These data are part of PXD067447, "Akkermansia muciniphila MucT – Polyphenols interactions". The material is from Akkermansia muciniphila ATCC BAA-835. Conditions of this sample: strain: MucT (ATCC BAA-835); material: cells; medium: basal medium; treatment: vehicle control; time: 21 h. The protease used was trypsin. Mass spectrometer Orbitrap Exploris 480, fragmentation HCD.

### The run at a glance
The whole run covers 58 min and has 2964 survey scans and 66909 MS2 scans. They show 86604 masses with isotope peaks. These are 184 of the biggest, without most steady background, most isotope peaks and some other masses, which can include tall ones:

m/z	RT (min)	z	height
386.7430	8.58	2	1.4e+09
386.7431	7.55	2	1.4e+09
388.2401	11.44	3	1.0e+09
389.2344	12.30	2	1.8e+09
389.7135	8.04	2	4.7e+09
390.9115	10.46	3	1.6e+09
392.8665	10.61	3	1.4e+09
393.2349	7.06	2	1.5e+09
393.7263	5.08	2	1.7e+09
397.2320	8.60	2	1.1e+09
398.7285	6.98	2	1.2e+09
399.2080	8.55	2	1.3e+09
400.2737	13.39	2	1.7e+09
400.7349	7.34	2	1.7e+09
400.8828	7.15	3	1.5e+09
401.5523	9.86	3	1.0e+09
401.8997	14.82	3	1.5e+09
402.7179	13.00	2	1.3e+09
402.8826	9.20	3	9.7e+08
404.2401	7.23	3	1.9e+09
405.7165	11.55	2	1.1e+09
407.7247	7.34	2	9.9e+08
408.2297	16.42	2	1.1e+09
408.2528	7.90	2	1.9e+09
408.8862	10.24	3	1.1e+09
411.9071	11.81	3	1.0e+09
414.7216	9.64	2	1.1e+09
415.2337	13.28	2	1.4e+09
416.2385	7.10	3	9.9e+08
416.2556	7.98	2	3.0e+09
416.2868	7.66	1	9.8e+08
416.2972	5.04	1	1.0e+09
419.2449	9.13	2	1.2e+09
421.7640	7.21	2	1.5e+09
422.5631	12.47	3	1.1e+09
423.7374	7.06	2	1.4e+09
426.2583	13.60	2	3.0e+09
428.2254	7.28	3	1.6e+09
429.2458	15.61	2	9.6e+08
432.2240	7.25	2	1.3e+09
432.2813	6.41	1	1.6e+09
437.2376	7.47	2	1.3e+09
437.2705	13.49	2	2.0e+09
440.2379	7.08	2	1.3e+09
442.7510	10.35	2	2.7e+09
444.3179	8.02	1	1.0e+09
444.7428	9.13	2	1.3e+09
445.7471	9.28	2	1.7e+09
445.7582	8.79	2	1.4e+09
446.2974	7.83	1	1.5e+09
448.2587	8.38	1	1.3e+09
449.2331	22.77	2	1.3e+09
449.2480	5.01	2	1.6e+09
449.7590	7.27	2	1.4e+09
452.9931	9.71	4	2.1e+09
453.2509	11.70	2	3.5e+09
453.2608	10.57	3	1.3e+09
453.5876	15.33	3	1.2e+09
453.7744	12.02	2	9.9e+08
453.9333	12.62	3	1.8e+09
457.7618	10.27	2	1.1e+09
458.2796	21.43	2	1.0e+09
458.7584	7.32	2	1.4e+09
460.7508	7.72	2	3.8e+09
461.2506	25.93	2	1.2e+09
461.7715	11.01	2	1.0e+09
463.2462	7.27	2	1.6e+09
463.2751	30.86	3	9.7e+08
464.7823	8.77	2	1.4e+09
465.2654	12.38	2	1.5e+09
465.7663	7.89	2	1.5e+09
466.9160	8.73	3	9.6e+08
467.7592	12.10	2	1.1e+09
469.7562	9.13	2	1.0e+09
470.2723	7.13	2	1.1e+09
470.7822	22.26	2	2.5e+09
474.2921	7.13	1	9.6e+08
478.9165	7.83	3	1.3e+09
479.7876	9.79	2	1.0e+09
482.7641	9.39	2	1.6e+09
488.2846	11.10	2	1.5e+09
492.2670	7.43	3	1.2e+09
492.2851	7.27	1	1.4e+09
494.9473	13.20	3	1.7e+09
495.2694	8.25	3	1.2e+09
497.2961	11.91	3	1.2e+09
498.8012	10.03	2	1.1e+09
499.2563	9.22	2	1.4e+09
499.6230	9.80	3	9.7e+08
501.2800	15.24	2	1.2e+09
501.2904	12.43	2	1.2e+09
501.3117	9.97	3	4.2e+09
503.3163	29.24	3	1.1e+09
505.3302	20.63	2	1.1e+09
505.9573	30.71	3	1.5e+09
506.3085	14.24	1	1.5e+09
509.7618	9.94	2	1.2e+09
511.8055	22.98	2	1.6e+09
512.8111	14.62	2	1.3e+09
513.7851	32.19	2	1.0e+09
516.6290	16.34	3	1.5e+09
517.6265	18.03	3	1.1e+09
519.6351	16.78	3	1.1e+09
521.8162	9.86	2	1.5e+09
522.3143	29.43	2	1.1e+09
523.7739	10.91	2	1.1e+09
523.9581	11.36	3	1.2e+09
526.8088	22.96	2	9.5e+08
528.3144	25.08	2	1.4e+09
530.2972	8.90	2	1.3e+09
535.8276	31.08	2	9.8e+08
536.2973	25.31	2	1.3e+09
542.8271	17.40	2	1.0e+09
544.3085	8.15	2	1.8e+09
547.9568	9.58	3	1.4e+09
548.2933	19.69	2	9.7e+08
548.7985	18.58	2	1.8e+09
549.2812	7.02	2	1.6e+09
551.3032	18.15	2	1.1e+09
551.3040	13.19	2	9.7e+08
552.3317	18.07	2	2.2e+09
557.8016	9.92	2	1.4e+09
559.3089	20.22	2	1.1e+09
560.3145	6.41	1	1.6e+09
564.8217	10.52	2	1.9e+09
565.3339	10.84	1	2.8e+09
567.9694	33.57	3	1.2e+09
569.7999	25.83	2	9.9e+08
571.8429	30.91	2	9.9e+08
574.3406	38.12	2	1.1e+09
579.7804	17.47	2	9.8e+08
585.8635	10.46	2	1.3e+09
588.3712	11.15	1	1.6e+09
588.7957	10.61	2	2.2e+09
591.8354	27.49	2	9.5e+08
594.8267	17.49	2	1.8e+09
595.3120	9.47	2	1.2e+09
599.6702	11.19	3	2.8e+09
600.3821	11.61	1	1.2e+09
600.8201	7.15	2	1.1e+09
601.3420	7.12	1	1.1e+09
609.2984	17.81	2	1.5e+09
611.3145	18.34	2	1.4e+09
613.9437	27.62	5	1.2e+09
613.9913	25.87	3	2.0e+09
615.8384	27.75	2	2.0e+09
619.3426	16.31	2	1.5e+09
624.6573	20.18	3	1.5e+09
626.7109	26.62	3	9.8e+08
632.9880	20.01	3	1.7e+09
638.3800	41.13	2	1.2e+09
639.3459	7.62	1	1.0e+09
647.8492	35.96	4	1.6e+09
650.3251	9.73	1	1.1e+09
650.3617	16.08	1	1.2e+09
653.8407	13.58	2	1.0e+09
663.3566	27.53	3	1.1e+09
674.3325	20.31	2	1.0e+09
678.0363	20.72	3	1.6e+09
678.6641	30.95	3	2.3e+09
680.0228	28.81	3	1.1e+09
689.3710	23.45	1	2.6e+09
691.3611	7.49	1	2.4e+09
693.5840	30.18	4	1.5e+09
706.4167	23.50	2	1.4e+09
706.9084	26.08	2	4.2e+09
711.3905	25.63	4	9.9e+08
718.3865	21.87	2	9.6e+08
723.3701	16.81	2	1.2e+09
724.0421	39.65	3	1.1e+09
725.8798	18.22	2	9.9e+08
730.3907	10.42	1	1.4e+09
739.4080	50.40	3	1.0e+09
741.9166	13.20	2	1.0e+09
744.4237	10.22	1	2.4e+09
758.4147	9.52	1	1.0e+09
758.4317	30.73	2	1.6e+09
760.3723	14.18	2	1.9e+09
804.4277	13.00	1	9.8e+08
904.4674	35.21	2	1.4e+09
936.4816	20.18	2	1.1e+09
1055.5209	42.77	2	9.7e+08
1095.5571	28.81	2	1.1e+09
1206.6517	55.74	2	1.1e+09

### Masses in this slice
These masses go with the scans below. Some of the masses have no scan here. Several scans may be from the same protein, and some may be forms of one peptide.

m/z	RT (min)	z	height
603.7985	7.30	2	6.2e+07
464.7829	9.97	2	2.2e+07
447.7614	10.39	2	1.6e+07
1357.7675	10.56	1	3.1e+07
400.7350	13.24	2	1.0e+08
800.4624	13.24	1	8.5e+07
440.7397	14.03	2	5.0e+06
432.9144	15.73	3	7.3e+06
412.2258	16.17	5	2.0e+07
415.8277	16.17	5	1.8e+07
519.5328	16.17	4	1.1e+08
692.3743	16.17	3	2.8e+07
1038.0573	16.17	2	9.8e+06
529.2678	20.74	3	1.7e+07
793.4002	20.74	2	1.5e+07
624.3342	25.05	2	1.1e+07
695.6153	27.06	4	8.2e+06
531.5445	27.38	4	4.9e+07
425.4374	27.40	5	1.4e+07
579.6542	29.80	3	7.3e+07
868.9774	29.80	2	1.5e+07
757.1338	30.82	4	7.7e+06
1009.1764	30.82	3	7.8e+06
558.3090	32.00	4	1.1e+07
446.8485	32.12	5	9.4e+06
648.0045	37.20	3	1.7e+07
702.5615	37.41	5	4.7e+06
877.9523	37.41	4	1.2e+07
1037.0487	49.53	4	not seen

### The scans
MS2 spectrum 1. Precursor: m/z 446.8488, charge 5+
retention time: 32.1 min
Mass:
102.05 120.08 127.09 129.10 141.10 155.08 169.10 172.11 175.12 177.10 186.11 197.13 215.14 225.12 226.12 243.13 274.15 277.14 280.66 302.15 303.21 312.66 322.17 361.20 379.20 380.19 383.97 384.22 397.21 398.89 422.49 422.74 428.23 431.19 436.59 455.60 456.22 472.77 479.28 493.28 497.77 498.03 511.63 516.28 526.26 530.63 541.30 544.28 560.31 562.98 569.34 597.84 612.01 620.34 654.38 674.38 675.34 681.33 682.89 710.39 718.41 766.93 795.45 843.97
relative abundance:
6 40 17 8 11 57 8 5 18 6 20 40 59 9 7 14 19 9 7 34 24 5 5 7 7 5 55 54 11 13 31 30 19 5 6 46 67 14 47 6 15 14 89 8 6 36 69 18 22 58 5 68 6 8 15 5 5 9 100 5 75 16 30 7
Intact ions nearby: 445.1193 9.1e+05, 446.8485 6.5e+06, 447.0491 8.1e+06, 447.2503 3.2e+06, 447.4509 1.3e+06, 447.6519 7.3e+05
Peptide: ELPGFPGPAGLIHRLDGAEKR
Probability correct: 99%
Could also be: nothing close
From: Uncharacterized protein (Amuc_1065, B2UR06)
Ions assigned:
* 102.05 = a1
* 120.08 = imm. F
* 127.09 = int. PG-CO
* 141.10 = int. PA-CO
* 155.08 = int. PG
* 169.10 = int. PA
* 175.12 = y1
* 215.14 = a2
* 225.12 = b2-H2O
* 226.12 = int. GPA
* 243.13 = b2
* 280.66 = y5++
* 302.15 = int. PGF
* 303.21 = y2
* 322.17 = b3-H2O
* 361.20 = y9+++
* 379.20 = b4-H2O
* 380.19 = int. PGPAG
* 397.21 = b4
* 398.89 = y10+++
* 436.59 = y11+++
* 455.60 = y12+++
* 472.77 = y8++
* 479.28 = y13+++
* 493.28 = int. PGPAGL
* 511.63 = y14+++
* 516.28 = a5
* 526.26 = b5-H2O
* 530.63 = y15+++
* 541.30 = y9++
* 544.28 = b5
* 560.31 = y5
* 562.98 = y16+++
* 597.84 = y10++
* 612.01 = y17+++
* 654.38 = y11++
* 674.38 = y12-NH3++
* 675.34 = y6
* 682.89 = y12++
* 718.41 = y13++
* 766.93 = y14++
* 795.45 = y15++
* 843.97 = y16++

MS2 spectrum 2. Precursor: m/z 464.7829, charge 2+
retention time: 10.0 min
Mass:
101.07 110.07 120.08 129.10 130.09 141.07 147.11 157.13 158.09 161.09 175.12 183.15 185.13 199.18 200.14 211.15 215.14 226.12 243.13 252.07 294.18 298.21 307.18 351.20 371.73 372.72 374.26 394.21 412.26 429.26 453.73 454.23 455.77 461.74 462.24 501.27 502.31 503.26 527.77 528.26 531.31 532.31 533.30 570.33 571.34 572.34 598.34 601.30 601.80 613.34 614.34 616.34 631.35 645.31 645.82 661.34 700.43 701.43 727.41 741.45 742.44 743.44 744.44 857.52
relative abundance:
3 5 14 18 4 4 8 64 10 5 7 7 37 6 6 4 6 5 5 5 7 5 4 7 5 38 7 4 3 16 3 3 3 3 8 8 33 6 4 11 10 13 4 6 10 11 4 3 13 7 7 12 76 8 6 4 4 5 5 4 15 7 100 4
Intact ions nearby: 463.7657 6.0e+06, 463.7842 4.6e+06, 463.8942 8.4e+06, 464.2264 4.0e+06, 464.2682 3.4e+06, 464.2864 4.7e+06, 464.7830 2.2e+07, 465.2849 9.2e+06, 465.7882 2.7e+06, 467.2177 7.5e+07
Peptide: ALLEQARK
Probability correct: 99%
Could also be: nothing close
From: Pantothenate synthetase (panC, B2UND0)
Ions assigned:
* 101.07 = imm. Q
* 129.10 = y1-H2O
* 130.09 = y1-NH3
* 147.11 = y1
* 157.13 = a2
* 185.13 = b2
* 215.14 = int. LE-CO
* 243.13 = int. LE
* 298.21 = b3
* 307.18 = y5-H2O++
* 372.72 = y6++
* 429.26 = y7++
* 455.77 = prec-H2O++
* 502.31 = y4
* 613.34 = y5-H2O
* 631.35 = y5
* 727.41 = y6-NH3
* 744.44 = y6
* 857.52 = y7

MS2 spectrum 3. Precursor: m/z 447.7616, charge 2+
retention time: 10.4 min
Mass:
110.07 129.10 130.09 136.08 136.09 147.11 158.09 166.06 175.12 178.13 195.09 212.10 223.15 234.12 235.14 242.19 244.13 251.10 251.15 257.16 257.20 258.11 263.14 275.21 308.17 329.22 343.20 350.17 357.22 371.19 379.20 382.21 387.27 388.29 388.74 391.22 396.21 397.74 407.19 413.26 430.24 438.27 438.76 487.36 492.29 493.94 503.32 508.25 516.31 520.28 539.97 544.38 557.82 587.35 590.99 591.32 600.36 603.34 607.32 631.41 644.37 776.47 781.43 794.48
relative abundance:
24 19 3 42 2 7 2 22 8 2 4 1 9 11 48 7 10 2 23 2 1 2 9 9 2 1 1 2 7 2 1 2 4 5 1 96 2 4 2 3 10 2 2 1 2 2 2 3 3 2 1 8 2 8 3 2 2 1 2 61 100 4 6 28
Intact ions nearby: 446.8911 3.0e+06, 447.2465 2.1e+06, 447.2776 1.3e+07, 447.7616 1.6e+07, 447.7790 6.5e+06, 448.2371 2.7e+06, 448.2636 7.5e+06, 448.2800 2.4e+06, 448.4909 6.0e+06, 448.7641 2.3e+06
Peptide: IHGAEIVR
Probability correct: 99%
Could also be: nothing close
From: Pantothenate synthetase (panC, B2UND0)
Ions assigned:
* 110.07 = imm. H
* 158.09 = y1-NH3
* 175.12 = y1
* 195.09 = int. HG
* 223.15 = a2
* 251.15 = b2
* 257.16 = y2-NH3
* 258.11 = int. GAE
* 308.17 = b3
* 371.19 = int. GAEI
* 382.21 = y7-H2O++
* 387.27 = y3
* 391.22 = y7++
* 508.25 = b5
* 516.31 = y4
* 587.35 = y5
* 644.37 = y6
* 781.43 = y7
Further peaks fit a co-eluting peptide: VYSGVLKK [z=2] - y1 147.11, b2 263.14, y2 275.21, b3 350.17, y3 388.29, b4 407.19, y4 487.36, y5 544.38, y6 631.41, y7 794.48

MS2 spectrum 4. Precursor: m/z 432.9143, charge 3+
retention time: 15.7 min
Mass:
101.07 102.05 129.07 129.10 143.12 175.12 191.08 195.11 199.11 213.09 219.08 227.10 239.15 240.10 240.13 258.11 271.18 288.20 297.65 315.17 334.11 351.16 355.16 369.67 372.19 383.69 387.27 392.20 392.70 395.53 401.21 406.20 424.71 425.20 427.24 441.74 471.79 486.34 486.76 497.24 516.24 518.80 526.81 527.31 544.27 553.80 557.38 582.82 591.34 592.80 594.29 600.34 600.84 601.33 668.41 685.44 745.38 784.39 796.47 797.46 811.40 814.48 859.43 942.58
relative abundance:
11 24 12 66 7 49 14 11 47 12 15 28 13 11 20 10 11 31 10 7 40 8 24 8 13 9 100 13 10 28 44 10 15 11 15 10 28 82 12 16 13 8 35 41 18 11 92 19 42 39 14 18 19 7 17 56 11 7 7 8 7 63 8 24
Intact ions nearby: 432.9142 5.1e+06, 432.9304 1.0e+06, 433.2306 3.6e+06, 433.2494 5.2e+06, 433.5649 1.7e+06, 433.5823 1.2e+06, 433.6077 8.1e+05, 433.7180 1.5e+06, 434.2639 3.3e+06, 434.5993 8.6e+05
Peptide: PEQKEQAVVIR
Probability correct: 99%
Could also be: nothing close
From: Pantothenate synthetase (panC, B2UND0)
Ions assigned:
* 101.07 = imm. Q
* 102.05 = imm. E
* 175.12 = y1
* 199.11 = a2
* 227.10 = b2
* 240.10 = int. EQ-H2O
* 258.11 = int. EQ
* 271.18 = y2-NH3
* 288.20 = y2
* 297.65 = b5-H2O++
* 355.16 = b3
* 387.27 = y3
* 406.20 = b7++
* 427.24 = prec-NH3+++
* 471.79 = y8++
* 486.34 = y4
* 526.81 = y9-H2O++
* 527.31 = y9-NH3++
* 557.38 = y5
* 591.34 = y10-H2O++
* 594.29 = b5-H2O
* 600.34 = y10++
* 600.84 = y10++ isotope
* 668.41 = y6-NH3
* 685.44 = y6
* 796.47 = y7-H2O
* 811.40 = b7
* 814.48 = y7
* 942.58 = y8

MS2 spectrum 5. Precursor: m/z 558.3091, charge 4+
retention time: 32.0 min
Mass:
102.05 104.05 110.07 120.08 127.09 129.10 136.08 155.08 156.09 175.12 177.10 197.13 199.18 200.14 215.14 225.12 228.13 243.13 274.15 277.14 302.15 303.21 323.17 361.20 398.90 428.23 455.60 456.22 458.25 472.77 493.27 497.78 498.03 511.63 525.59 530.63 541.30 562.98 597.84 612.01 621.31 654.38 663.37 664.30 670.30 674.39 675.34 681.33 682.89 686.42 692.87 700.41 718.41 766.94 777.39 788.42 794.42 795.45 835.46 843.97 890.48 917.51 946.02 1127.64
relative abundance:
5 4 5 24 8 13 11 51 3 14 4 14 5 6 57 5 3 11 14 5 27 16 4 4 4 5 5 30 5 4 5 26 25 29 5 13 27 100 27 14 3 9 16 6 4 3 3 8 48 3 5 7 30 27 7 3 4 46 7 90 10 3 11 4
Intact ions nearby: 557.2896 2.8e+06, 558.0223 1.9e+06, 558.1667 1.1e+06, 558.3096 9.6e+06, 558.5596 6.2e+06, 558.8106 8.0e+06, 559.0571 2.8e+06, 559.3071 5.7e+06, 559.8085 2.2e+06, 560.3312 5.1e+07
The same neutral mass as scan 1, at another charge and at about the same time. The peaks in common include scan 1's y13++, y14++, y14+++, y15++, y15+++, y16++, y16+++ and y17+++.
Peptide: ELPGFPGPAGLIHRLDGAEKR
Probability correct: 99%
Could also be: nothing close
From: Uncharacterized protein (Amuc_1065, B2UR06)
Ions assigned:
* 102.05 = a1
* 110.07 = imm. H
* 120.08 = imm. F
* 127.09 = int. PG-CO
* 155.08 = int. PG
* 156.09 = int. PG isotope
* 175.12 = y1
* 215.14 = a2
* 225.12 = b2-H2O
* 243.13 = b2
* 302.15 = int. PGF
* 303.21 = y2
* 323.17 = int. PGPA
* 361.20 = y9+++
* 398.90 = y10+++
* 455.60 = y12+++
* 456.22 = int. PGFPG
* 472.77 = y8++
* 497.78 = y19++++
* 498.03 = y19++++ isotope
* 511.63 = y14+++
* 530.63 = y15+++
* 541.30 = y9++
* 562.98 = y16+++
* 597.84 = y10++
* 612.01 = y17+++
* 654.38 = y11++
* 663.37 = y19+++
* 675.34 = y6
* 682.89 = y12++
* 718.41 = y13++
* 766.94 = y14++
* 777.39 = b8-H2O
* 788.42 = y7
* 795.45 = y15++
* 835.46 = y16-NH3++
* 843.97 = y16++
* 917.51 = y17++
* 946.02 = y18++

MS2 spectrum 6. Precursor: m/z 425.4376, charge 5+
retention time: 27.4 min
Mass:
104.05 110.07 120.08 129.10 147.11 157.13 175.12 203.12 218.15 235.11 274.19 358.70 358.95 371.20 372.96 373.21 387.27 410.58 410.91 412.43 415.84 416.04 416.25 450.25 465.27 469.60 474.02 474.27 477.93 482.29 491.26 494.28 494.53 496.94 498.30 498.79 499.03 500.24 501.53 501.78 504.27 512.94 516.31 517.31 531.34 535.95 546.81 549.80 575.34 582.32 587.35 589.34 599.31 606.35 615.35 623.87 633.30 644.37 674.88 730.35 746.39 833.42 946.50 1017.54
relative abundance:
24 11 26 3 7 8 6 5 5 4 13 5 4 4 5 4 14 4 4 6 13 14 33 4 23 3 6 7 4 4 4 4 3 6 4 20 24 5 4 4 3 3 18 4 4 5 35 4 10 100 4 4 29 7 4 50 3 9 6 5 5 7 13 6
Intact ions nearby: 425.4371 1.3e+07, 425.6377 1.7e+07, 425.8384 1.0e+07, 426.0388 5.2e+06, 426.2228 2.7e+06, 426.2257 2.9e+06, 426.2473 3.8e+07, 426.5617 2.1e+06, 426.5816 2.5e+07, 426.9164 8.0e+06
Relative to scan 3, the neutral mass is about 1228.64 Da heavier. The peaks in common include that scan's y1, y3, y4, y5 and y6.
Peptide: MVRDLDFPVRIHGAEIVR
Probability correct: 99%
Could also be: nothing close
From: Pantothenate synthetase (panC, B2UND0)
Ions assigned:
* 104.05 = imm. M
* 110.07 = imm. H
* 120.08 = imm. F
* 175.12 = y1
* 203.12 = a2
* 274.19 = y2
* 371.20 = int. VRD
* 387.27 = y3
* 416.25 = y11+++
* 465.27 = y12+++
* 498.30 = y4-H2O
* 500.24 = int. RDLD
* 512.94 = b13+++
* 516.31 = y4
* 575.34 = y10++
* 587.35 = y5
* 615.35 = y11-NH3++
* 623.87 = y11++
* 644.37 = y6
* 730.35 = b6

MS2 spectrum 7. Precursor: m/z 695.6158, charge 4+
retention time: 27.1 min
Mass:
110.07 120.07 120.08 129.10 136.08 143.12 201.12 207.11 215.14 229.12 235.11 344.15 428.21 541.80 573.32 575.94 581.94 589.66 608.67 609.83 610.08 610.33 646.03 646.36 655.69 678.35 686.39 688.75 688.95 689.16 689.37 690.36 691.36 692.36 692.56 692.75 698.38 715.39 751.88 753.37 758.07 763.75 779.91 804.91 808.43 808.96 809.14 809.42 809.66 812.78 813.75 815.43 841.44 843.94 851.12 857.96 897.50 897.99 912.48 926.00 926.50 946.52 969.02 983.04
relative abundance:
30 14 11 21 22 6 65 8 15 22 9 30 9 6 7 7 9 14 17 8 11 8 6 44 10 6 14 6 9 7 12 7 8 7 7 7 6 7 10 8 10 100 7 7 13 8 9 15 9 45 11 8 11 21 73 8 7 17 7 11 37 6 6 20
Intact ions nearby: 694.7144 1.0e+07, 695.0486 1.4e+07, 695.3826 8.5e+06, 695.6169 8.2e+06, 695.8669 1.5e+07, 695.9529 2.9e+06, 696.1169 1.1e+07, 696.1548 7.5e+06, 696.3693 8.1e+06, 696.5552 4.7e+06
Peptide: DLDFPVRIHGAEIVRHGNGLAYSSR
Probability correct: 90%
Could also be: nothing close
From: Pantothenate synthetase (panC, B2UND0)
Ions assigned:
* 110.07 = imm. H
* 120.08 = imm. F
* 136.08 = imm. Y
* 201.12 = a2
* 207.11 = int. AY-CO
* 229.12 = b2
* 235.11 = int. AY
* 344.15 = b3
* 609.83 = y22++++
* 610.08 = y22++++ isotope
* 610.33 = y22++++ 2nd isotope
* 691.36 = prec-NH3++++
* 698.38 = y19+++
* 715.39 = y13++
* 763.75 = y21+++
* 779.91 = y14++
* 812.78 = y22+++
* 815.43 = y15++
* 843.94 = y16++
* 851.12 = y23+++
* 912.48 = y17++
* 969.02 = y18++

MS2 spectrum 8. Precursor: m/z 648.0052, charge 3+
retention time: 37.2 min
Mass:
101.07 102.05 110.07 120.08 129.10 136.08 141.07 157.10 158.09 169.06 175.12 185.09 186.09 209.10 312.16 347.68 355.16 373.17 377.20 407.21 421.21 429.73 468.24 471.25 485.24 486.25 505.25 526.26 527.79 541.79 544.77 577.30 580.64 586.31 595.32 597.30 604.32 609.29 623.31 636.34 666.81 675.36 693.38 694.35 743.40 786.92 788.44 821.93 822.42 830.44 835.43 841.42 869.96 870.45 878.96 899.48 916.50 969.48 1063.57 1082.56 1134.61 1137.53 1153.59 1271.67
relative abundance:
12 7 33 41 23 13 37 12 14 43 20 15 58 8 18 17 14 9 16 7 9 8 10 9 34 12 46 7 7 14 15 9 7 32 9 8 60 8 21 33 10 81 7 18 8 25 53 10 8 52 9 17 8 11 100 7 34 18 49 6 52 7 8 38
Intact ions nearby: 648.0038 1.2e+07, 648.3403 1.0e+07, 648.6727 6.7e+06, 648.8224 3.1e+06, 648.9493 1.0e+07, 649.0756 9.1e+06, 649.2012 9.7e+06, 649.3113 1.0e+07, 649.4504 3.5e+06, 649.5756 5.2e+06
Peptide: ANPSSTIHAFQLAVQMAR
Probability correct: 99%
Could also be: nothing close
From: 4-hydroxythreonine-4-phosphate dehydrogenase (Amuc_1477, B2UL26)
Ions assigned:
* 101.07 = imm. Q
* 110.07 = imm. H
* 120.08 = imm. F
* 157.10 = int. PS-CO
* 158.09 = a2
* 169.06 = b2-NH3
* 175.12 = y1
* 185.09 = int. PS
* 186.09 = b2
* 209.10 = int. HA
* 373.17 = int. PSST
* 377.20 = y3
* 486.25 = int. PSSTI
* 505.25 = y4
* 586.31 = y16+++
* 604.32 = y5
* 623.31 = int. PSSTIH
* 636.34 = y11++
* 675.36 = y6
* 743.40 = y13++
* 786.92 = y14++
* 788.44 = y7
* 830.44 = y15++
* 869.96 = y16-H2O++
* 870.45 = y16-NH3++
* 878.96 = y16++
* 899.48 = y8-NH3
* 916.50 = y8
* 1063.57 = y9
* 1134.61 = y10
* 1137.53 = b11-NH3
* 1271.67 = y11

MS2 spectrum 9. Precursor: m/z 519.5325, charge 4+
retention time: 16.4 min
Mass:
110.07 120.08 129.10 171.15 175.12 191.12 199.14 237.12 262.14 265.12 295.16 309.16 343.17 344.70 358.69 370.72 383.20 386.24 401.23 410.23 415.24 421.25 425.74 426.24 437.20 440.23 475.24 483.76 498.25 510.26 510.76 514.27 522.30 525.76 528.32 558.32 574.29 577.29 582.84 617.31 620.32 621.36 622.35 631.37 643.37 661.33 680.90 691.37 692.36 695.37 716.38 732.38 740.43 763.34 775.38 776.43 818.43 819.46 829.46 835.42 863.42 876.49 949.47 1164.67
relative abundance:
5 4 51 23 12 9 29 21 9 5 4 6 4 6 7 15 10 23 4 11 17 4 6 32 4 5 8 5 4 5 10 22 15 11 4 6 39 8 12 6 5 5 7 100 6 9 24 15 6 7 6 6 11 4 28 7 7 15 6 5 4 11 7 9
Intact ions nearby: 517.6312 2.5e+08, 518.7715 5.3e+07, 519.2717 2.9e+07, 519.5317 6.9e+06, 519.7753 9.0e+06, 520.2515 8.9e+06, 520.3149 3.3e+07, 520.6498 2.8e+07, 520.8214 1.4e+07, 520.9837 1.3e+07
Peptide: KHDHVVLVPTMGALHAGHR
Probability correct: 99%
Could also be: nothing close
From: Pantothenate synthetase (panC, B2UND0)
Ions assigned:
* 110.07 = imm. H
* 175.12 = y1
* 309.16 = b5++
* 358.69 = b6++
* 383.20 = y11+++
* 415.24 = b7++
* 440.23 = y4
* 475.24 = y9++
* 525.76 = y10++
* 574.29 = y11++
* 577.29 = y5
* 617.31 = b5
* 716.38 = b6
* 818.43 = y8
* 829.46 = b7
* 949.47 = y9

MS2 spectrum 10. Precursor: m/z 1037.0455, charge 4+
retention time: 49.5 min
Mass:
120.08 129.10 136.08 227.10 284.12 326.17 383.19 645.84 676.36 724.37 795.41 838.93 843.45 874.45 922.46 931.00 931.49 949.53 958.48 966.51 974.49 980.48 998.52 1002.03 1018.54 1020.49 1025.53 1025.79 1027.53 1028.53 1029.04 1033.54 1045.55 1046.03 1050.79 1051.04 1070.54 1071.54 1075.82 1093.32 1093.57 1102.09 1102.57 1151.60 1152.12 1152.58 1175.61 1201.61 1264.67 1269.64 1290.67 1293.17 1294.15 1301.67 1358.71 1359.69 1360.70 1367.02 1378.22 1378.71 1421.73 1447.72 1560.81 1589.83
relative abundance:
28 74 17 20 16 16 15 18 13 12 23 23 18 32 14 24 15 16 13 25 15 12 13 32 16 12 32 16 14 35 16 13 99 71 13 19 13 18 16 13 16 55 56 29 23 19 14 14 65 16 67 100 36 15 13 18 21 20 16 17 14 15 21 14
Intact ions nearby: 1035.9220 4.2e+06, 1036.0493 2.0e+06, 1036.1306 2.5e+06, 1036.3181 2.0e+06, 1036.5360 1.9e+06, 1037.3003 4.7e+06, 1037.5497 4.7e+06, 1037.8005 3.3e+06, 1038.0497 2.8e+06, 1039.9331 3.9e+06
Peptide: MKPVIGYTLGDQSGIGPEVISAALASGELPEDAEYRLIGK
Probability correct: 90%
Could also be: nothing close
From: 4-hydroxythreonine-4-phosphate dehydrogenase (Amuc_1477, B2UL26)
Ions assigned:
* 129.10 = y1-H2O
* 136.08 = imm. Y
* 227.10 = int. PE
* 284.12 = int. GPE
* 326.17 = int. PEV
* 383.19 = int. GPEV
* 645.84 = y11++
* 724.37 = b14++
* 795.41 = y14++
* 838.93 = y15++
* 843.45 = y24+++
* 874.45 = y16++
* 922.46 = b18++
* 931.00 = y17++
* 966.51 = y18++
* 1002.03 = y19++
* 1028.53 = b20++
* 1045.55 = y20++
* 1093.57 = y21-NH3++
* 1102.09 = y21++
* 1151.60 = y22++
* 1175.61 = b11
* 1264.67 = y24++
* 1269.64 = b26-H2O++
* 1290.67 = y11
* 1293.17 = y25++
* 1378.22 = y27++
* 1421.73 = y28++
* 1447.72 = b14
* 1560.81 = b15
* 1589.83 = y14

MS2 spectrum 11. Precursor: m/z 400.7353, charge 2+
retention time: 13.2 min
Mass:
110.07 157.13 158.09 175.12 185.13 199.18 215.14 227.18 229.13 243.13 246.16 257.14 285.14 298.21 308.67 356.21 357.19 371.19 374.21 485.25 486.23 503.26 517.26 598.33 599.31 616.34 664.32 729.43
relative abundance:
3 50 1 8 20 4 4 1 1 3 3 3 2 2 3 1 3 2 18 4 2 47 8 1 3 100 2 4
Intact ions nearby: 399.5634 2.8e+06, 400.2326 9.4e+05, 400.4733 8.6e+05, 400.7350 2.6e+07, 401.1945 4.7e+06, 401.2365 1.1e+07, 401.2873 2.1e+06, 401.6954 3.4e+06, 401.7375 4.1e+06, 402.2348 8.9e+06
Against scan 2, this peptide measures about 128.10 Da lighter. Shared peaks include that scan's b2 and b3. Moved by the same mass, divided by the ion's charge: that scan's y4 to 374.21 (y3 here), y5 to 503.26 (y4 here), y6 to 616.34 (y5 here), y6++ to 308.67 (y5++ here), y7 to 729.43 (y6 here).
Peptide: ALLEQAR
Probability correct: 99%
Could also be: nothing close
From: Pantothenate synthetase (panC, B2UND0)
Ions assigned:
* 157.13 = a2
* 158.09 = y1-NH3
* 175.12 = y1
* 185.13 = b2
* 199.18 = int. LL-CO
* 215.14 = int. LE-CO
* 227.18 = int. LL
* 229.13 = y2-NH3
* 243.13 = int. LE
* 246.16 = y2
* 298.21 = b3
* 308.67 = y5++
* 356.21 = y6-H2O++
* 357.19 = y3-NH3
* 371.19 = int. LEQ
* 374.21 = y3
* 485.25 = y4-H2O
* 486.23 = y4-NH3
* 503.26 = y4
* 598.33 = y5-H2O
* 599.31 = y5-NH3
* 616.34 = y5
* 729.43 = y6

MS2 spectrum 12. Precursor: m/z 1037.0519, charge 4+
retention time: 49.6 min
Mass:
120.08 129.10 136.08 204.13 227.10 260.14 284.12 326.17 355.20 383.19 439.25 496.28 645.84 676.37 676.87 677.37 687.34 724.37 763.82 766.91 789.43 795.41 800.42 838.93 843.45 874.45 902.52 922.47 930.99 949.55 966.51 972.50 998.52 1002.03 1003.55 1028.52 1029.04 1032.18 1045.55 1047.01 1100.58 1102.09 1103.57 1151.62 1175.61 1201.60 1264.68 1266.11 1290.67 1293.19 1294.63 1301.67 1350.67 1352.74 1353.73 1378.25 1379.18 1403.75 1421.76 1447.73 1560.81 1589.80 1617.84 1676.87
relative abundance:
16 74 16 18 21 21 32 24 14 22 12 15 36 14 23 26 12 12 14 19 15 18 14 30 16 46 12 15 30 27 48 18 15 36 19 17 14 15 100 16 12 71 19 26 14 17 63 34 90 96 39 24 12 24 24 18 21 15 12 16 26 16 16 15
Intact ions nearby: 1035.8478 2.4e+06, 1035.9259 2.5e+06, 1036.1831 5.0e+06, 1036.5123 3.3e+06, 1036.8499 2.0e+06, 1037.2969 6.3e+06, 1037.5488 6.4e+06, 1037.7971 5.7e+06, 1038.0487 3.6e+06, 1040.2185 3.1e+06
The same precursor as scan 10 and at about the same time. Shared peaks include scan 10's y20++, y21++, y22++, y24++, y24+++, y25++, y27++ and y28++.
Peptide: MKPVIGYTLGDQSGIGPEVISAALASGELPEDAEYRLIGK
Probability correct: 90%
Could also be: nothing close
From: 4-hydroxythreonine-4-phosphate dehydrogenase (Amuc_1477, B2UL26)
Ions assigned:
* 129.10 = y1-H2O
* 136.08 = imm. Y
* 204.13 = y2
* 227.10 = int. PE
* 260.14 = b2
* 284.12 = int. GPE
* 326.17 = int. PEV
* 383.19 = int. GPEV
* 645.84 = y11++
* 687.34 = b13-NH3++
* 724.37 = b14++
* 766.91 = y13++
* 789.43 = b7
* 795.41 = y14++
* 800.42 = b16-H2O++
* 838.93 = y15++
* 843.45 = y24+++
* 874.45 = y16++
* 922.47 = b18++
* 930.99 = y17++
* 949.55 = y8
* 966.51 = y18++
* 1002.03 = y19++
* 1003.55 = b9
* 1045.55 = y20++
* 1102.09 = y21++
* 1151.62 = y22++
* 1175.61 = b11
* 1264.68 = y24++
* 1290.67 = y11
* 1293.19 = y25++
* 1378.25 = y27++
* 1403.75 = y12
* 1421.76 = y28++
* 1447.73 = b14
* 1560.81 = b15
* 1589.80 = y14
* 1617.84 = b16
* 1676.87 = y15

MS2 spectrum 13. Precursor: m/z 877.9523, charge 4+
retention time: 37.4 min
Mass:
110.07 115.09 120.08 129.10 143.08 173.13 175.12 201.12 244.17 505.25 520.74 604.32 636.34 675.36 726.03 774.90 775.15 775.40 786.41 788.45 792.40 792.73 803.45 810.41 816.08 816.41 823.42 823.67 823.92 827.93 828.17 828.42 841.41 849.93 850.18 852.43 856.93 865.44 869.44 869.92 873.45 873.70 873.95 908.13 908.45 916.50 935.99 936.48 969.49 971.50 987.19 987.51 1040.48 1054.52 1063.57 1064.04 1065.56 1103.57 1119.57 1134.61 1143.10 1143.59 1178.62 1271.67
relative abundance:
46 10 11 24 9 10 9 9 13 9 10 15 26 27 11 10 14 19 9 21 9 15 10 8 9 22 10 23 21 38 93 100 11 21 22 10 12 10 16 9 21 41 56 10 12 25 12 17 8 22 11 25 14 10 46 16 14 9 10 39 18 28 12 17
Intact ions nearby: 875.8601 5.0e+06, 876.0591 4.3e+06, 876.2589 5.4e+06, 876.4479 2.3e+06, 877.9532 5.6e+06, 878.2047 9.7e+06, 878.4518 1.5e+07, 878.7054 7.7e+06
Relative to scan 8, this peptide measures about 1566.79 Da heavier. Shared peaks include that scan's y5, y6, y7, y8, y9, y10, y11 and y11++.
Peptide: LSPDHGTAFNLAGTGKANPSSTIHAFQLAVQMAR
Probability correct: 99%
Could also be: nothing close
From: 4-hydroxythreonine-4-phosphate dehydrogenase (Amuc_1477, B2UL26)
Ions assigned:
* 110.07 = imm. H
* 120.08 = imm. F
* 173.13 = a2
* 175.12 = y1
* 201.12 = b2
* 505.25 = y4
* 520.74 = b10++
* 604.32 = y5
* 636.34 = y11++
* 675.36 = y6
* 775.40 = b16-H2O++
* 788.45 = y7
* 792.40 = b24+++
* 792.73 = b24+++ isotope
* 816.08 = b25+++
* 827.93 = y32++++
* 828.17 = y32++++ isotope
* 828.42 = y32++++ 2nd isotope
* 873.45 = prec-H2O++++
* 873.70 = prec-NH3++++
* 873.95 = prec-NH3++++ isotope
* 916.50 = y8
* 935.99 = y17++
* 936.48 = y17++ isotope
* 971.50 = y18++
* 987.19 = y29+++
* 987.51 = y29+++ isotope
* 1040.48 = b10
* 1054.52 = b22-NH3++
* 1063.57 = y9
* 1064.04 = y20++
* 1103.57 = y32+++
* 1119.57 = b23++
* 1134.61 = y10
* 1143.10 = y22++
* 1178.62 = y23++
* 1271.67 = y11

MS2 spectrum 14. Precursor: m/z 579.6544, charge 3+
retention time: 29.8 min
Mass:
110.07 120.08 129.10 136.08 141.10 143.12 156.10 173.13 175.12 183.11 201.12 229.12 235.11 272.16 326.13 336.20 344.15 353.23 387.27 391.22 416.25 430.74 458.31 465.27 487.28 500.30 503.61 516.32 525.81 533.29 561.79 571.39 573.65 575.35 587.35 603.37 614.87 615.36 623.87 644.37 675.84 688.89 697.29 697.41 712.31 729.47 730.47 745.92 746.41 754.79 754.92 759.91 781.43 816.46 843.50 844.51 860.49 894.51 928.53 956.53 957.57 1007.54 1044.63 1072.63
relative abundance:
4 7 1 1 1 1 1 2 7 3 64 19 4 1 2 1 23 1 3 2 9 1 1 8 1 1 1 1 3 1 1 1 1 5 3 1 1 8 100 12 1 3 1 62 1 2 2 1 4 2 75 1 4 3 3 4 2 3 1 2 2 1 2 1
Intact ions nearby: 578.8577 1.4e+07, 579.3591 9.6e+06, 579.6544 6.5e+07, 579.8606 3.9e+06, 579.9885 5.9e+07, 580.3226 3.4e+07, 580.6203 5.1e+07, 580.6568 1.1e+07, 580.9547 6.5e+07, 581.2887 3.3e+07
Against scan 6, the neutral mass is about 386.21 Da lighter. Shared peaks include that scan's y1, y3, y4, y5, y6, y10++, y11++ and y12+++. Shifted by that mass: that scan's b6 to 344.15 (b3 here).
Peptide: DLDFPVRIHGAEIVR
Probability correct: 99%
Could also be: nothing close
From: Pantothenate synthetase (panC, B2UND0)
Ions assigned:
* 110.07 = imm. H
* 120.08 = imm. F
* 175.12 = y1
* 201.12 = a2
* 229.12 = b2
* 326.13 = b3-H2O
* 344.15 = b3
* 353.23 = int. PVR
* 387.27 = y3
* 391.22 = y7++
* 465.27 = y12+++
* 500.30 = int. FPVR
* 503.61 = y13+++
* 516.32 = y4
* 525.81 = y9++
* 573.65 = prec-H2O+++
* 575.35 = y10++
* 587.35 = y5
* 603.37 = int. PVRIH
* 614.87 = y11-H2O++
* 615.36 = y11-NH3++
* 623.87 = y11++
* 644.37 = y6
* 675.84 = b12++
* 688.89 = y12-NH3++
* 697.41 = y12++
* 745.92 = y13-H2O++
* 746.41 = y13-NH3++
* 754.92 = y13++
* 781.43 = y7
* 894.51 = y8
* 928.53 = a8
* 956.53 = b8
Further peaks fit a co-eluting peptide: LSLNGTIIVAR [z=2] - y4 458.31, y5 571.39, y7 729.47, y8 843.50

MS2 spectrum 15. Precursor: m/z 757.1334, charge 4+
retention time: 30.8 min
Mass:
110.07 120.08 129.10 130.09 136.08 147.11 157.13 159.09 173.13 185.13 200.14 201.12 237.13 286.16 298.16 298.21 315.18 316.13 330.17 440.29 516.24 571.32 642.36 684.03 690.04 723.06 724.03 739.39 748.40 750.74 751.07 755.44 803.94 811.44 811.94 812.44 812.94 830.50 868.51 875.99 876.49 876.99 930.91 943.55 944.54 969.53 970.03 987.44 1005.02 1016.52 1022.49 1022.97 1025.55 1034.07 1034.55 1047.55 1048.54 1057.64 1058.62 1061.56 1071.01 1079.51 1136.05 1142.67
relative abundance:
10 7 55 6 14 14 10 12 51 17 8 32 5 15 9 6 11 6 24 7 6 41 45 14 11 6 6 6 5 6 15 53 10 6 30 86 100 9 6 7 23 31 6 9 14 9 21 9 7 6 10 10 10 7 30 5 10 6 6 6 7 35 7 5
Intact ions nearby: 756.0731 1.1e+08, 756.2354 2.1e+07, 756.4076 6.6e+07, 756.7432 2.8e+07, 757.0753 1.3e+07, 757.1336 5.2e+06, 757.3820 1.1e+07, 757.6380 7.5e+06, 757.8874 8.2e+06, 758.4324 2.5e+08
Peptide: IALAALNPHAGEHGAFGDEDGNIIAPAVER
Probability correct: 90%
Could also be: nothing close
From: 4-hydroxythreonine-4-phosphate dehydrogenase (Amuc_1477, B2UL26)
Ions assigned:
* 110.07 = imm. H
* 120.08 = imm. F
* 157.13 = a2
* 185.13 = b2
* 286.16 = y5++
* 298.21 = b3
* 440.29 = b5
* 571.32 = y5
* 642.36 = y6
* 755.44 = y7
* 1022.49 = b21++
* 1079.51 = b22++
* 1136.05 = b23++

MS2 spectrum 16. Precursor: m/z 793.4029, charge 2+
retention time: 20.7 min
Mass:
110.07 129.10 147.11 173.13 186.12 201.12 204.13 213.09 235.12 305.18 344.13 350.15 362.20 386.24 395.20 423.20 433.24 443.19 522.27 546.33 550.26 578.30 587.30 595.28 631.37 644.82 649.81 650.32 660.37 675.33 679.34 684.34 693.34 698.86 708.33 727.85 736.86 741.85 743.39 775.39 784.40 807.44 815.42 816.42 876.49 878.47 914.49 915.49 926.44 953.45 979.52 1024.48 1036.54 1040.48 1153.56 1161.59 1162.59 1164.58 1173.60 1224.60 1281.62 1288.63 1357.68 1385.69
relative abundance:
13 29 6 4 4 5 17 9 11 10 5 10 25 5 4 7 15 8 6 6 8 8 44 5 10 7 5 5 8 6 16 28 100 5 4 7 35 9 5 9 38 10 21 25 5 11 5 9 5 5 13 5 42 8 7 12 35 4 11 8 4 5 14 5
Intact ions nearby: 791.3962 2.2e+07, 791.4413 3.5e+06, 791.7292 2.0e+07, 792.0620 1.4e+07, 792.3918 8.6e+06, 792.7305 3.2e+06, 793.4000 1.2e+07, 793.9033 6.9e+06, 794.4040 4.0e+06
Peptide: LSPDHGTAFNLAGTGK
Probability correct: 99%
Could also be: nothing close
From: 4-hydroxythreonine-4-phosphate dehydrogenase (Amuc_1477, B2UL26)
Ions assigned:
* 110.07 = imm. H
* 129.10 = y1-H2O
* 147.11 = y1
* 173.13 = a2
* 186.12 = y2-H2O
* 201.12 = b2
* 204.13 = y2
* 213.09 = int. PD
* 305.18 = y3
* 350.15 = int. PDH
* 362.20 = y4
* 433.24 = y5
* 522.27 = a5
* 546.33 = y6
* 550.26 = b5
* 578.30 = y12-H2O++
* 587.30 = y12++
* 644.82 = y13++
* 660.37 = y7
* 684.34 = y14-H2O++
* 693.34 = y14++
* 708.33 = b7
* 727.85 = y15-H2O++
* 736.86 = y15++
* 784.40 = prec-H2O++
* 807.44 = y8
* 878.47 = y9
* 926.44 = b9
* 979.52 = y10
* 1036.54 = y11
* 1040.48 = b10
* 1153.56 = b11
* 1173.60 = y12
* 1224.60 = b12
* 1281.62 = b13
* 1288.63 = y13
* 1385.69 = y14

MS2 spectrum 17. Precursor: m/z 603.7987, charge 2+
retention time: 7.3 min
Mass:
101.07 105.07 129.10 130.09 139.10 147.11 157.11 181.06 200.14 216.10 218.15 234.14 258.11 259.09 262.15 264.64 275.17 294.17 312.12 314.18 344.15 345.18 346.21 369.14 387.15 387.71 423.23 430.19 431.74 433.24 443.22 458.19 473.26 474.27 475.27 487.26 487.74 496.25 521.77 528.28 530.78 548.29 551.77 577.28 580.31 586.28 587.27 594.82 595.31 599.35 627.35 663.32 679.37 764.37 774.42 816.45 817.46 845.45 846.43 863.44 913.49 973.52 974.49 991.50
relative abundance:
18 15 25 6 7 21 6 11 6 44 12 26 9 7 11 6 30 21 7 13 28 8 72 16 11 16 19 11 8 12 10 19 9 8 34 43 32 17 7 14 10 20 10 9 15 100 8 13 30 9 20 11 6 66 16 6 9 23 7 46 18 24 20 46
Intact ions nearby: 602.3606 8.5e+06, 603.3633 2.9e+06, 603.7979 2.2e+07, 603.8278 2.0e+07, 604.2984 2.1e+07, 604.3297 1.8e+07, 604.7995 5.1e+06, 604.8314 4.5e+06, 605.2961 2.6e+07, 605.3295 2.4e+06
Peptide: unassigned
Some peaks fit a peptide that may have been co-isolated: RHPHVFAQSK [z=2] - y1 147.11, y2 234.14, b2 294.17, y4 433.24, b4 528.28, y5 580.31, b5 627.35, b6 774.42, b7 845.45, y8 913.49, b8 973.52

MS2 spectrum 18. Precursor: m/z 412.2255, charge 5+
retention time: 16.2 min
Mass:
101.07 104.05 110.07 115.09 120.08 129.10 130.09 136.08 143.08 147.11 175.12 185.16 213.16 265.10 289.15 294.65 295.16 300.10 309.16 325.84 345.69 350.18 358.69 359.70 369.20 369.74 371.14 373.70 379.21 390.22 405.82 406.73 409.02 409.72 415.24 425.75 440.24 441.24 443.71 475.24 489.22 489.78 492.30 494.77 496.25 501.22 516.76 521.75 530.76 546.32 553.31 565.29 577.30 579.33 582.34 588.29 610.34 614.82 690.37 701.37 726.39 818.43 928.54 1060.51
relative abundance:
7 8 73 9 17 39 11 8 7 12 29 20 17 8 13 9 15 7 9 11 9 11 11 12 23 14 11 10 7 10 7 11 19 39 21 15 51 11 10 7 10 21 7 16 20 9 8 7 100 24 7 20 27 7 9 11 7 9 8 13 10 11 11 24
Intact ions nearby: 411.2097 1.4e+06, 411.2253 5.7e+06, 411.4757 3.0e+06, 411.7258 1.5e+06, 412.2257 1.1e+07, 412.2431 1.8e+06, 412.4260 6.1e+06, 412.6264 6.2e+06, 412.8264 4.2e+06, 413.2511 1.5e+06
Compared with scan 9, the neutral mass is about 18.01 Da lighter. Recurring here: that scan's b5++, b6++, b7++, y1, y4, y5, y8 and y9++. Moved by the same mass, divided by the ion's charge: that scan's y10++ to 516.76, y11++ to 565.29.
Peptide: KHDHVVLVPT[Dehydrated]MGALHAGHR
Probability correct: 90%
Could also be: nothing close
From: Pantothenate synthetase (panC, B2UND0)
Ions assigned:
* 104.05 = imm. M
* 110.07 = imm. H
* 175.12 = y1
* 185.16 = int. VL-CO
* 213.16 = int. VL
* 289.15 = y5++
* 309.16 = b5++
* 345.69 = y6++
* 350.18 = b6-NH3++
* 358.69 = b6++
* 369.20 = y3
* 379.21 = int. GALH
* 406.73 = b7-NH3++
* 409.72 = y8++
* 415.24 = b7++
* 440.24 = y4
* 475.24 = y9++
* 489.22 = int. HDHV
* 501.22 = b4-NH3
* 516.76 = y10++
* 565.29 = y11++
* 577.30 = y5
* 614.82 = y12++
* 690.37 = y6
* 818.43 = y8
* 928.54 = b8

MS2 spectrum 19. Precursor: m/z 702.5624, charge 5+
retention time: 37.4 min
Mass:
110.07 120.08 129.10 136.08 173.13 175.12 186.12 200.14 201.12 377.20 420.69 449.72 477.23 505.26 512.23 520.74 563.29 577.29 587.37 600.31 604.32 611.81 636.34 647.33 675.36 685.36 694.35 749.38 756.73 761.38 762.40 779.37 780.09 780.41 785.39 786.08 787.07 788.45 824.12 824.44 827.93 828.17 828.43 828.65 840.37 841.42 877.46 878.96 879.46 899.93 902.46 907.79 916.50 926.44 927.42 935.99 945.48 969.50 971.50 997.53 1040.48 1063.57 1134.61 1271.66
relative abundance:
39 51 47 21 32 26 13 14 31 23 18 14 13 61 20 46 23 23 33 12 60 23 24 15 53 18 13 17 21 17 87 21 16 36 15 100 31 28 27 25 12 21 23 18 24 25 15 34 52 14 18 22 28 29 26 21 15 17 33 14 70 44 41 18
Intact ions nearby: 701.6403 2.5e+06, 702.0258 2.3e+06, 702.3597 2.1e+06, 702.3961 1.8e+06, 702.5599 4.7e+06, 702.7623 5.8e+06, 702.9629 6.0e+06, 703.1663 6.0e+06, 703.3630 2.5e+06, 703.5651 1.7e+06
Same neutral mass as scan 13, at another charge and at about the same time. The peaks in common include scan 13's y7, y8, y9, y10, y11, y11++, y17++ and y18++.
Peptide: LSPDHGTAFNLAGTGKANPSSTIHAFQLAVQMAR
Probability correct: 99%
Could also be: nothing close
From: 4-hydroxythreonine-4-phosphate dehydrogenase (Amuc_1477, B2UL26)
Ions assigned:
* 110.07 = imm. H
* 120.08 = imm. F
* 173.13 = a2
* 175.12 = y1
* 186.12 = int. GK
* 200.14 = int. KA
* 201.12 = b2
* 377.20 = y3
* 505.26 = y4
* 512.23 = b10-NH3++
* 520.74 = b10++
* 577.29 = b11++
* 604.32 = y5
* 636.34 = y11++
* 675.36 = y6
* 762.40 = y22+++
* 779.37 = b8
* 786.08 = y23+++
* 788.45 = y7
* 878.96 = y16++
* 879.46 = y16++ isotope
* 907.79 = b27+++
* 916.50 = y8
* 926.44 = b9
* 935.99 = y17++
* 945.48 = b28+++
* 971.50 = y18++
* 1040.48 = b10
* 1063.57 = y9
* 1134.61 = y10
* 1271.66 = y11

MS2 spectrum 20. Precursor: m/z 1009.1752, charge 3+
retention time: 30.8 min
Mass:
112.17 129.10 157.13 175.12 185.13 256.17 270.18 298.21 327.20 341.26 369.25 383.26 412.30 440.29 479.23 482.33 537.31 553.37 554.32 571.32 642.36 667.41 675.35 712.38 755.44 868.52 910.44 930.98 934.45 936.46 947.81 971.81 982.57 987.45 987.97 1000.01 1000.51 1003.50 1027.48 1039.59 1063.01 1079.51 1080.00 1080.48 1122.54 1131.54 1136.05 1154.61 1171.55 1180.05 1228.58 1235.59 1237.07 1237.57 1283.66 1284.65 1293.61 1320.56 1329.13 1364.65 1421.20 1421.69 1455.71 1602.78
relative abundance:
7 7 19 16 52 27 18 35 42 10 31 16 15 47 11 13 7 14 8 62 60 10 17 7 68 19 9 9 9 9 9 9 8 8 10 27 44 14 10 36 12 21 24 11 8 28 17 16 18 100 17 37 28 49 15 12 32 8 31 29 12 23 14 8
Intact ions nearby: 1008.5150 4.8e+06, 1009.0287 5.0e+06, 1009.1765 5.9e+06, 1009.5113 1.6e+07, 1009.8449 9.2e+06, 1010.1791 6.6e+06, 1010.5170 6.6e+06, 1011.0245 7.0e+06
The same neutral mass as scan 15, in a different charge state and at about the same time. Recurring here: that scan's b2, b3, b5, b22++, b23++, y5, y6 and y7.
Peptide: IALAALNPHAGEHGAFGDEDGNIIAPAVER
Probability correct: 99%
Could also be: nothing close
From: 4-hydroxythreonine-4-phosphate dehydrogenase (Amuc_1477, B2UL26)
Ions assigned:
* 157.13 = a2
* 175.12 = y1
* 185.13 = b2
* 256.17 = int. ALA
* 298.21 = b3
* 327.20 = int. ALAA
* 341.26 = a4
* 369.25 = b4
* 412.30 = a5
* 440.29 = b5
* 553.37 = b6
* 571.32 = y5
* 642.36 = y6
* 667.41 = b7
* 712.38 = b15++
* 755.44 = y7
* 868.52 = y8
* 934.45 = y18++
* 936.46 = b19++
* 982.57 = y9
* 1003.50 = prec-NH3+++
* 1027.48 = y20++
* 1039.59 = y10
* 1063.01 = y21++
* 1079.51 = b22++
* 1131.54 = y22++
* 1136.05 = b23++
* 1154.61 = y11
* 1171.55 = y23-NH3++
* 1180.05 = y23++
* 1228.58 = y24-NH3++
* 1237.07 = y24++
* 1237.57 = y24++ isotope
* 1283.66 = y12
* 1293.61 = y25++
* 1329.13 = y26++
* 1364.65 = y27++
* 1421.20 = y28++
* 1421.69 = y28++ isotope
* 1455.71 = y14
* 1602.78 = y15

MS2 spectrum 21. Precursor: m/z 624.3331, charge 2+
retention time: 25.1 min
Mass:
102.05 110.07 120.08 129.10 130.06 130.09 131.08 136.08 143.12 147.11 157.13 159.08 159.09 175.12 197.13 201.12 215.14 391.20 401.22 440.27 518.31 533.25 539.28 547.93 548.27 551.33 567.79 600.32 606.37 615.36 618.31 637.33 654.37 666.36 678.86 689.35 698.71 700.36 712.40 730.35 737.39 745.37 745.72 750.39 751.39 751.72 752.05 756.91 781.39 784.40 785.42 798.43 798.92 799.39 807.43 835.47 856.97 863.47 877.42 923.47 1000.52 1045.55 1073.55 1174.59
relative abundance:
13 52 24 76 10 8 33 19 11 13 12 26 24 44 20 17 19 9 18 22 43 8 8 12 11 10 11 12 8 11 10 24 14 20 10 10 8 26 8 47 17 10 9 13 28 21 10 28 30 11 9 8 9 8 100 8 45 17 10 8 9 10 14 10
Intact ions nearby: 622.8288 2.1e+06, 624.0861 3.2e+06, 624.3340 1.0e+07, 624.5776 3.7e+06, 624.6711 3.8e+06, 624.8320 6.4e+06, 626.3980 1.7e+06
Peptide: MVRDLDFPVR
Probability correct: 90%
Could also be: nothing close
From: Pantothenate synthetase (panC, B2UND0)
Ions assigned:
* 120.08 = imm. F
* 175.12 = y1
* 518.31 = y4
* 730.35 = b6
* 877.42 = b7
* 1000.52 = y8-NH3
* 1045.55 = a9
* 1073.55 = b9

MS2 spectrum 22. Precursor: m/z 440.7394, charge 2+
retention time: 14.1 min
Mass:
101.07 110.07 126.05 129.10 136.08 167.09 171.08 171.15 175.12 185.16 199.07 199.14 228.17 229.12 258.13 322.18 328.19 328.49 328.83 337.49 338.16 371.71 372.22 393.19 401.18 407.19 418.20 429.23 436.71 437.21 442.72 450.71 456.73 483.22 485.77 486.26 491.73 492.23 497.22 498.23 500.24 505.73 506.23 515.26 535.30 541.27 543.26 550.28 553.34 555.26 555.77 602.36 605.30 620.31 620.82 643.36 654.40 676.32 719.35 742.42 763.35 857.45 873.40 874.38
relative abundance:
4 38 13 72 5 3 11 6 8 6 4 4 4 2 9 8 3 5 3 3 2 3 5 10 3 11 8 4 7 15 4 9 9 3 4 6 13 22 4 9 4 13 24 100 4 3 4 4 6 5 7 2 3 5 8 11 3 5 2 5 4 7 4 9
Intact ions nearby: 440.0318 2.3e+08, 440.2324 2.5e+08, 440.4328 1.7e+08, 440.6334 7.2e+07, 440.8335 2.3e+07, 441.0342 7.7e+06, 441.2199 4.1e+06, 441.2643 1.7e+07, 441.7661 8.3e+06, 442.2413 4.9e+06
Peptide: no peptide assigned
Some peaks fit a peptide that may have been co-isolated: QSGGRGQYGHVVIDVKPNER [z=5] - y1 175.12, y3 418.20, y4 515.26, b6 543.26, y5 643.36, y6 742.42, y7 857.45

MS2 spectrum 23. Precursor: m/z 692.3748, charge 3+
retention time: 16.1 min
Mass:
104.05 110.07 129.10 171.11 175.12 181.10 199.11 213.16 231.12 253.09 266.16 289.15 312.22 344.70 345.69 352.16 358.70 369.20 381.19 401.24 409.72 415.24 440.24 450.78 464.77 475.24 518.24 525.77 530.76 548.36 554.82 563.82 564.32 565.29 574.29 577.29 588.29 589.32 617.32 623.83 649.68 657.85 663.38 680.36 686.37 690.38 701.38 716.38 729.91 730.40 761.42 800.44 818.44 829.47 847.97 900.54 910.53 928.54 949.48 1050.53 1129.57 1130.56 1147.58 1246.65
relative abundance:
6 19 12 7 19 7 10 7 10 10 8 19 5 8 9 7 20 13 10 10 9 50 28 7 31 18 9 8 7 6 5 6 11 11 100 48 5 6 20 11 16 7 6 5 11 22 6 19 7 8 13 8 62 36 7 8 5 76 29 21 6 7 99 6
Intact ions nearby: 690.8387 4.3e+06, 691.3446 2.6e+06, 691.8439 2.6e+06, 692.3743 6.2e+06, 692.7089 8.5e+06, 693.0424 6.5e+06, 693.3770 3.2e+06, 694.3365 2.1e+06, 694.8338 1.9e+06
The same neutral mass as scan 9, in a different charge state and at about the same time. Shared peaks include that scan's y1, y4, y5, y8, y9, y9++, y10++ and y11++.
Peptide: KHDHVVLVPTMGALHAGHR
Probability correct: 99%
Could also be: nothing close
From: Pantothenate synthetase (panC, B2UND0)
Ions assigned:
* 104.05 = imm. M
* 110.07 = imm. H
* 171.11 = int. PT-CO
* 175.12 = y1
* 181.10 = int. PT-H2O
* 199.11 = int. PT
* 213.16 = int. VL
* 253.09 = int. HD
* 266.16 = b2
* 289.15 = y5++
* 345.69 = y6++
* 352.16 = int. DHV
* 358.70 = b6++
* 369.20 = y3
* 381.19 = b3
* 409.72 = y8++
* 415.24 = b7++
* 440.24 = y4
* 464.77 = b8++
* 475.24 = y9++
* 518.24 = b4
* 525.77 = y10++
* 554.82 = b10-H2O++
* 563.82 = b10++
* 565.29 = y11-H2O++
* 574.29 = y11++
* 577.29 = y5
* 589.32 = a5
* 617.32 = b5
* 623.83 = y12++
* 649.68 = y18+++
* 657.85 = b12++
* 680.36 = y13++
* 686.37 = prec-H2O+++
* 690.38 = y6
* 716.38 = b6
* 729.91 = y14++
* 761.42 = y7
* 818.44 = y8
* 829.47 = b7
* 847.97 = y16++
* 900.54 = a8
* 910.53 = b8-H2O
* 928.54 = b8
* 949.48 = y9
* 1050.53 = y10
* 1129.57 = y11-H2O
* 1130.56 = y11-H2O isotope
* 1147.58 = y11
* 1246.65 = y12

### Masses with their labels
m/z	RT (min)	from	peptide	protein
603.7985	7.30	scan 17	unassigned	-
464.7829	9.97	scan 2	ALLEQARK	panC
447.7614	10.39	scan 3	IHGAEIVR	panC
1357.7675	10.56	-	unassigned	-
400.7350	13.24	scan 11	ALLEQAR	panC
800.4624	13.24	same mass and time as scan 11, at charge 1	ALLEQAR	panC
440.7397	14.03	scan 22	unassigned	-
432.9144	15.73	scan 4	PEQKEQAVVIR	panC
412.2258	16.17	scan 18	KHDHVVLVPT[Dehydrated]MGALHAGHR	panC
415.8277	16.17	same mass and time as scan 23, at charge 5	KHDHVVLVPTMGALHAGHR	panC
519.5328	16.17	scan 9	KHDHVVLVPTMGALHAGHR	panC
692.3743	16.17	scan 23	KHDHVVLVPTMGALHAGHR	panC
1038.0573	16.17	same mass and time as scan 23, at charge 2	KHDHVVLVPTMGALHAGHR	panC
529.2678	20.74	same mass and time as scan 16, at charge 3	LSPDHGTAFNLAGTGK	4-hydroxythreonine-4-phosphate dehydrogenase (B2UL26)
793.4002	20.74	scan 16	LSPDHGTAFNLAGTGK	4-hydroxythreonine-4-phosphate dehydrogenase (B2UL26)
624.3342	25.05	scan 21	MVRDLDFPVR	panC
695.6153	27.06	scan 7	DLDFPVRIHGAEIVRHGNGLAYSSR	panC
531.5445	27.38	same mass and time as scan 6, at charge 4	MVRDLDFPVRIHGAEIVR	panC
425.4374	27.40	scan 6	MVRDLDFPVRIHGAEIVR	panC
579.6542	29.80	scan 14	DLDFPVRIHGAEIVR	panC
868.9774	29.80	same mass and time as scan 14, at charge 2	DLDFPVRIHGAEIVR	panC
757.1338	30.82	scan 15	IALAALNPHAGEHGAFGDEDGNIIAPAVER	4-hydroxythreonine-4-phosphate dehydrogenase (B2UL26)
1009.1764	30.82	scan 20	IALAALNPHAGEHGAFGDEDGNIIAPAVER	4-hydroxythreonine-4-phosphate dehydrogenase (B2UL26)
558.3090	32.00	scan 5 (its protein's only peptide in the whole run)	ELPGFPGPAGLIHRLDGAEKR	Uncharacterized protein (B2UR06) (rests on one peptide)
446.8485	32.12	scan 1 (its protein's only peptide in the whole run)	ELPGFPGPAGLIHRLDGAEKR	Uncharacterized protein (B2UR06) (rests on one peptide)
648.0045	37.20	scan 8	ANPSSTIHAFQLAVQMAR	4-hydroxythreonine-4-phosphate dehydrogenase (B2UL26)
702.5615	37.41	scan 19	LSPDHGTAFNLAGTGKANPSSTIHAFQLAVQMAR	4-hydroxythreonine-4-phosphate dehydrogenase (B2UL26)
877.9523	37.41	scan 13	LSPDHGTAFNLAGTGKANPSSTIHAFQLAVQMAR	4-hydroxythreonine-4-phosphate dehydrogenase (B2UL26)
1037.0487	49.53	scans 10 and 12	MKPVIGYTLGDQSGIGPEVISAALASGELPEDAEYRLIGK	4-hydroxythreonine-4-phosphate dehydrogenase (B2UL26)

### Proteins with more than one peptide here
- Scans 2, 3, 4, 6, 7, 9, 11, 14, 18, 21 and 23: 9 peptides of Pantothenate synthetase (panC, B2UND0). These scans cover residues 20-46, 163-190 and 196-206 of its 281 residues.
- Scans 8, 10, 12, 13, 15, 16, 19 and 20: 5 peptides of 4-hydroxythreonine-4-phosphate dehydrogenase (Amuc_1477, B2UL26). These scans cover residues 1-40, 162-191 and 254-287 of its 289 residues.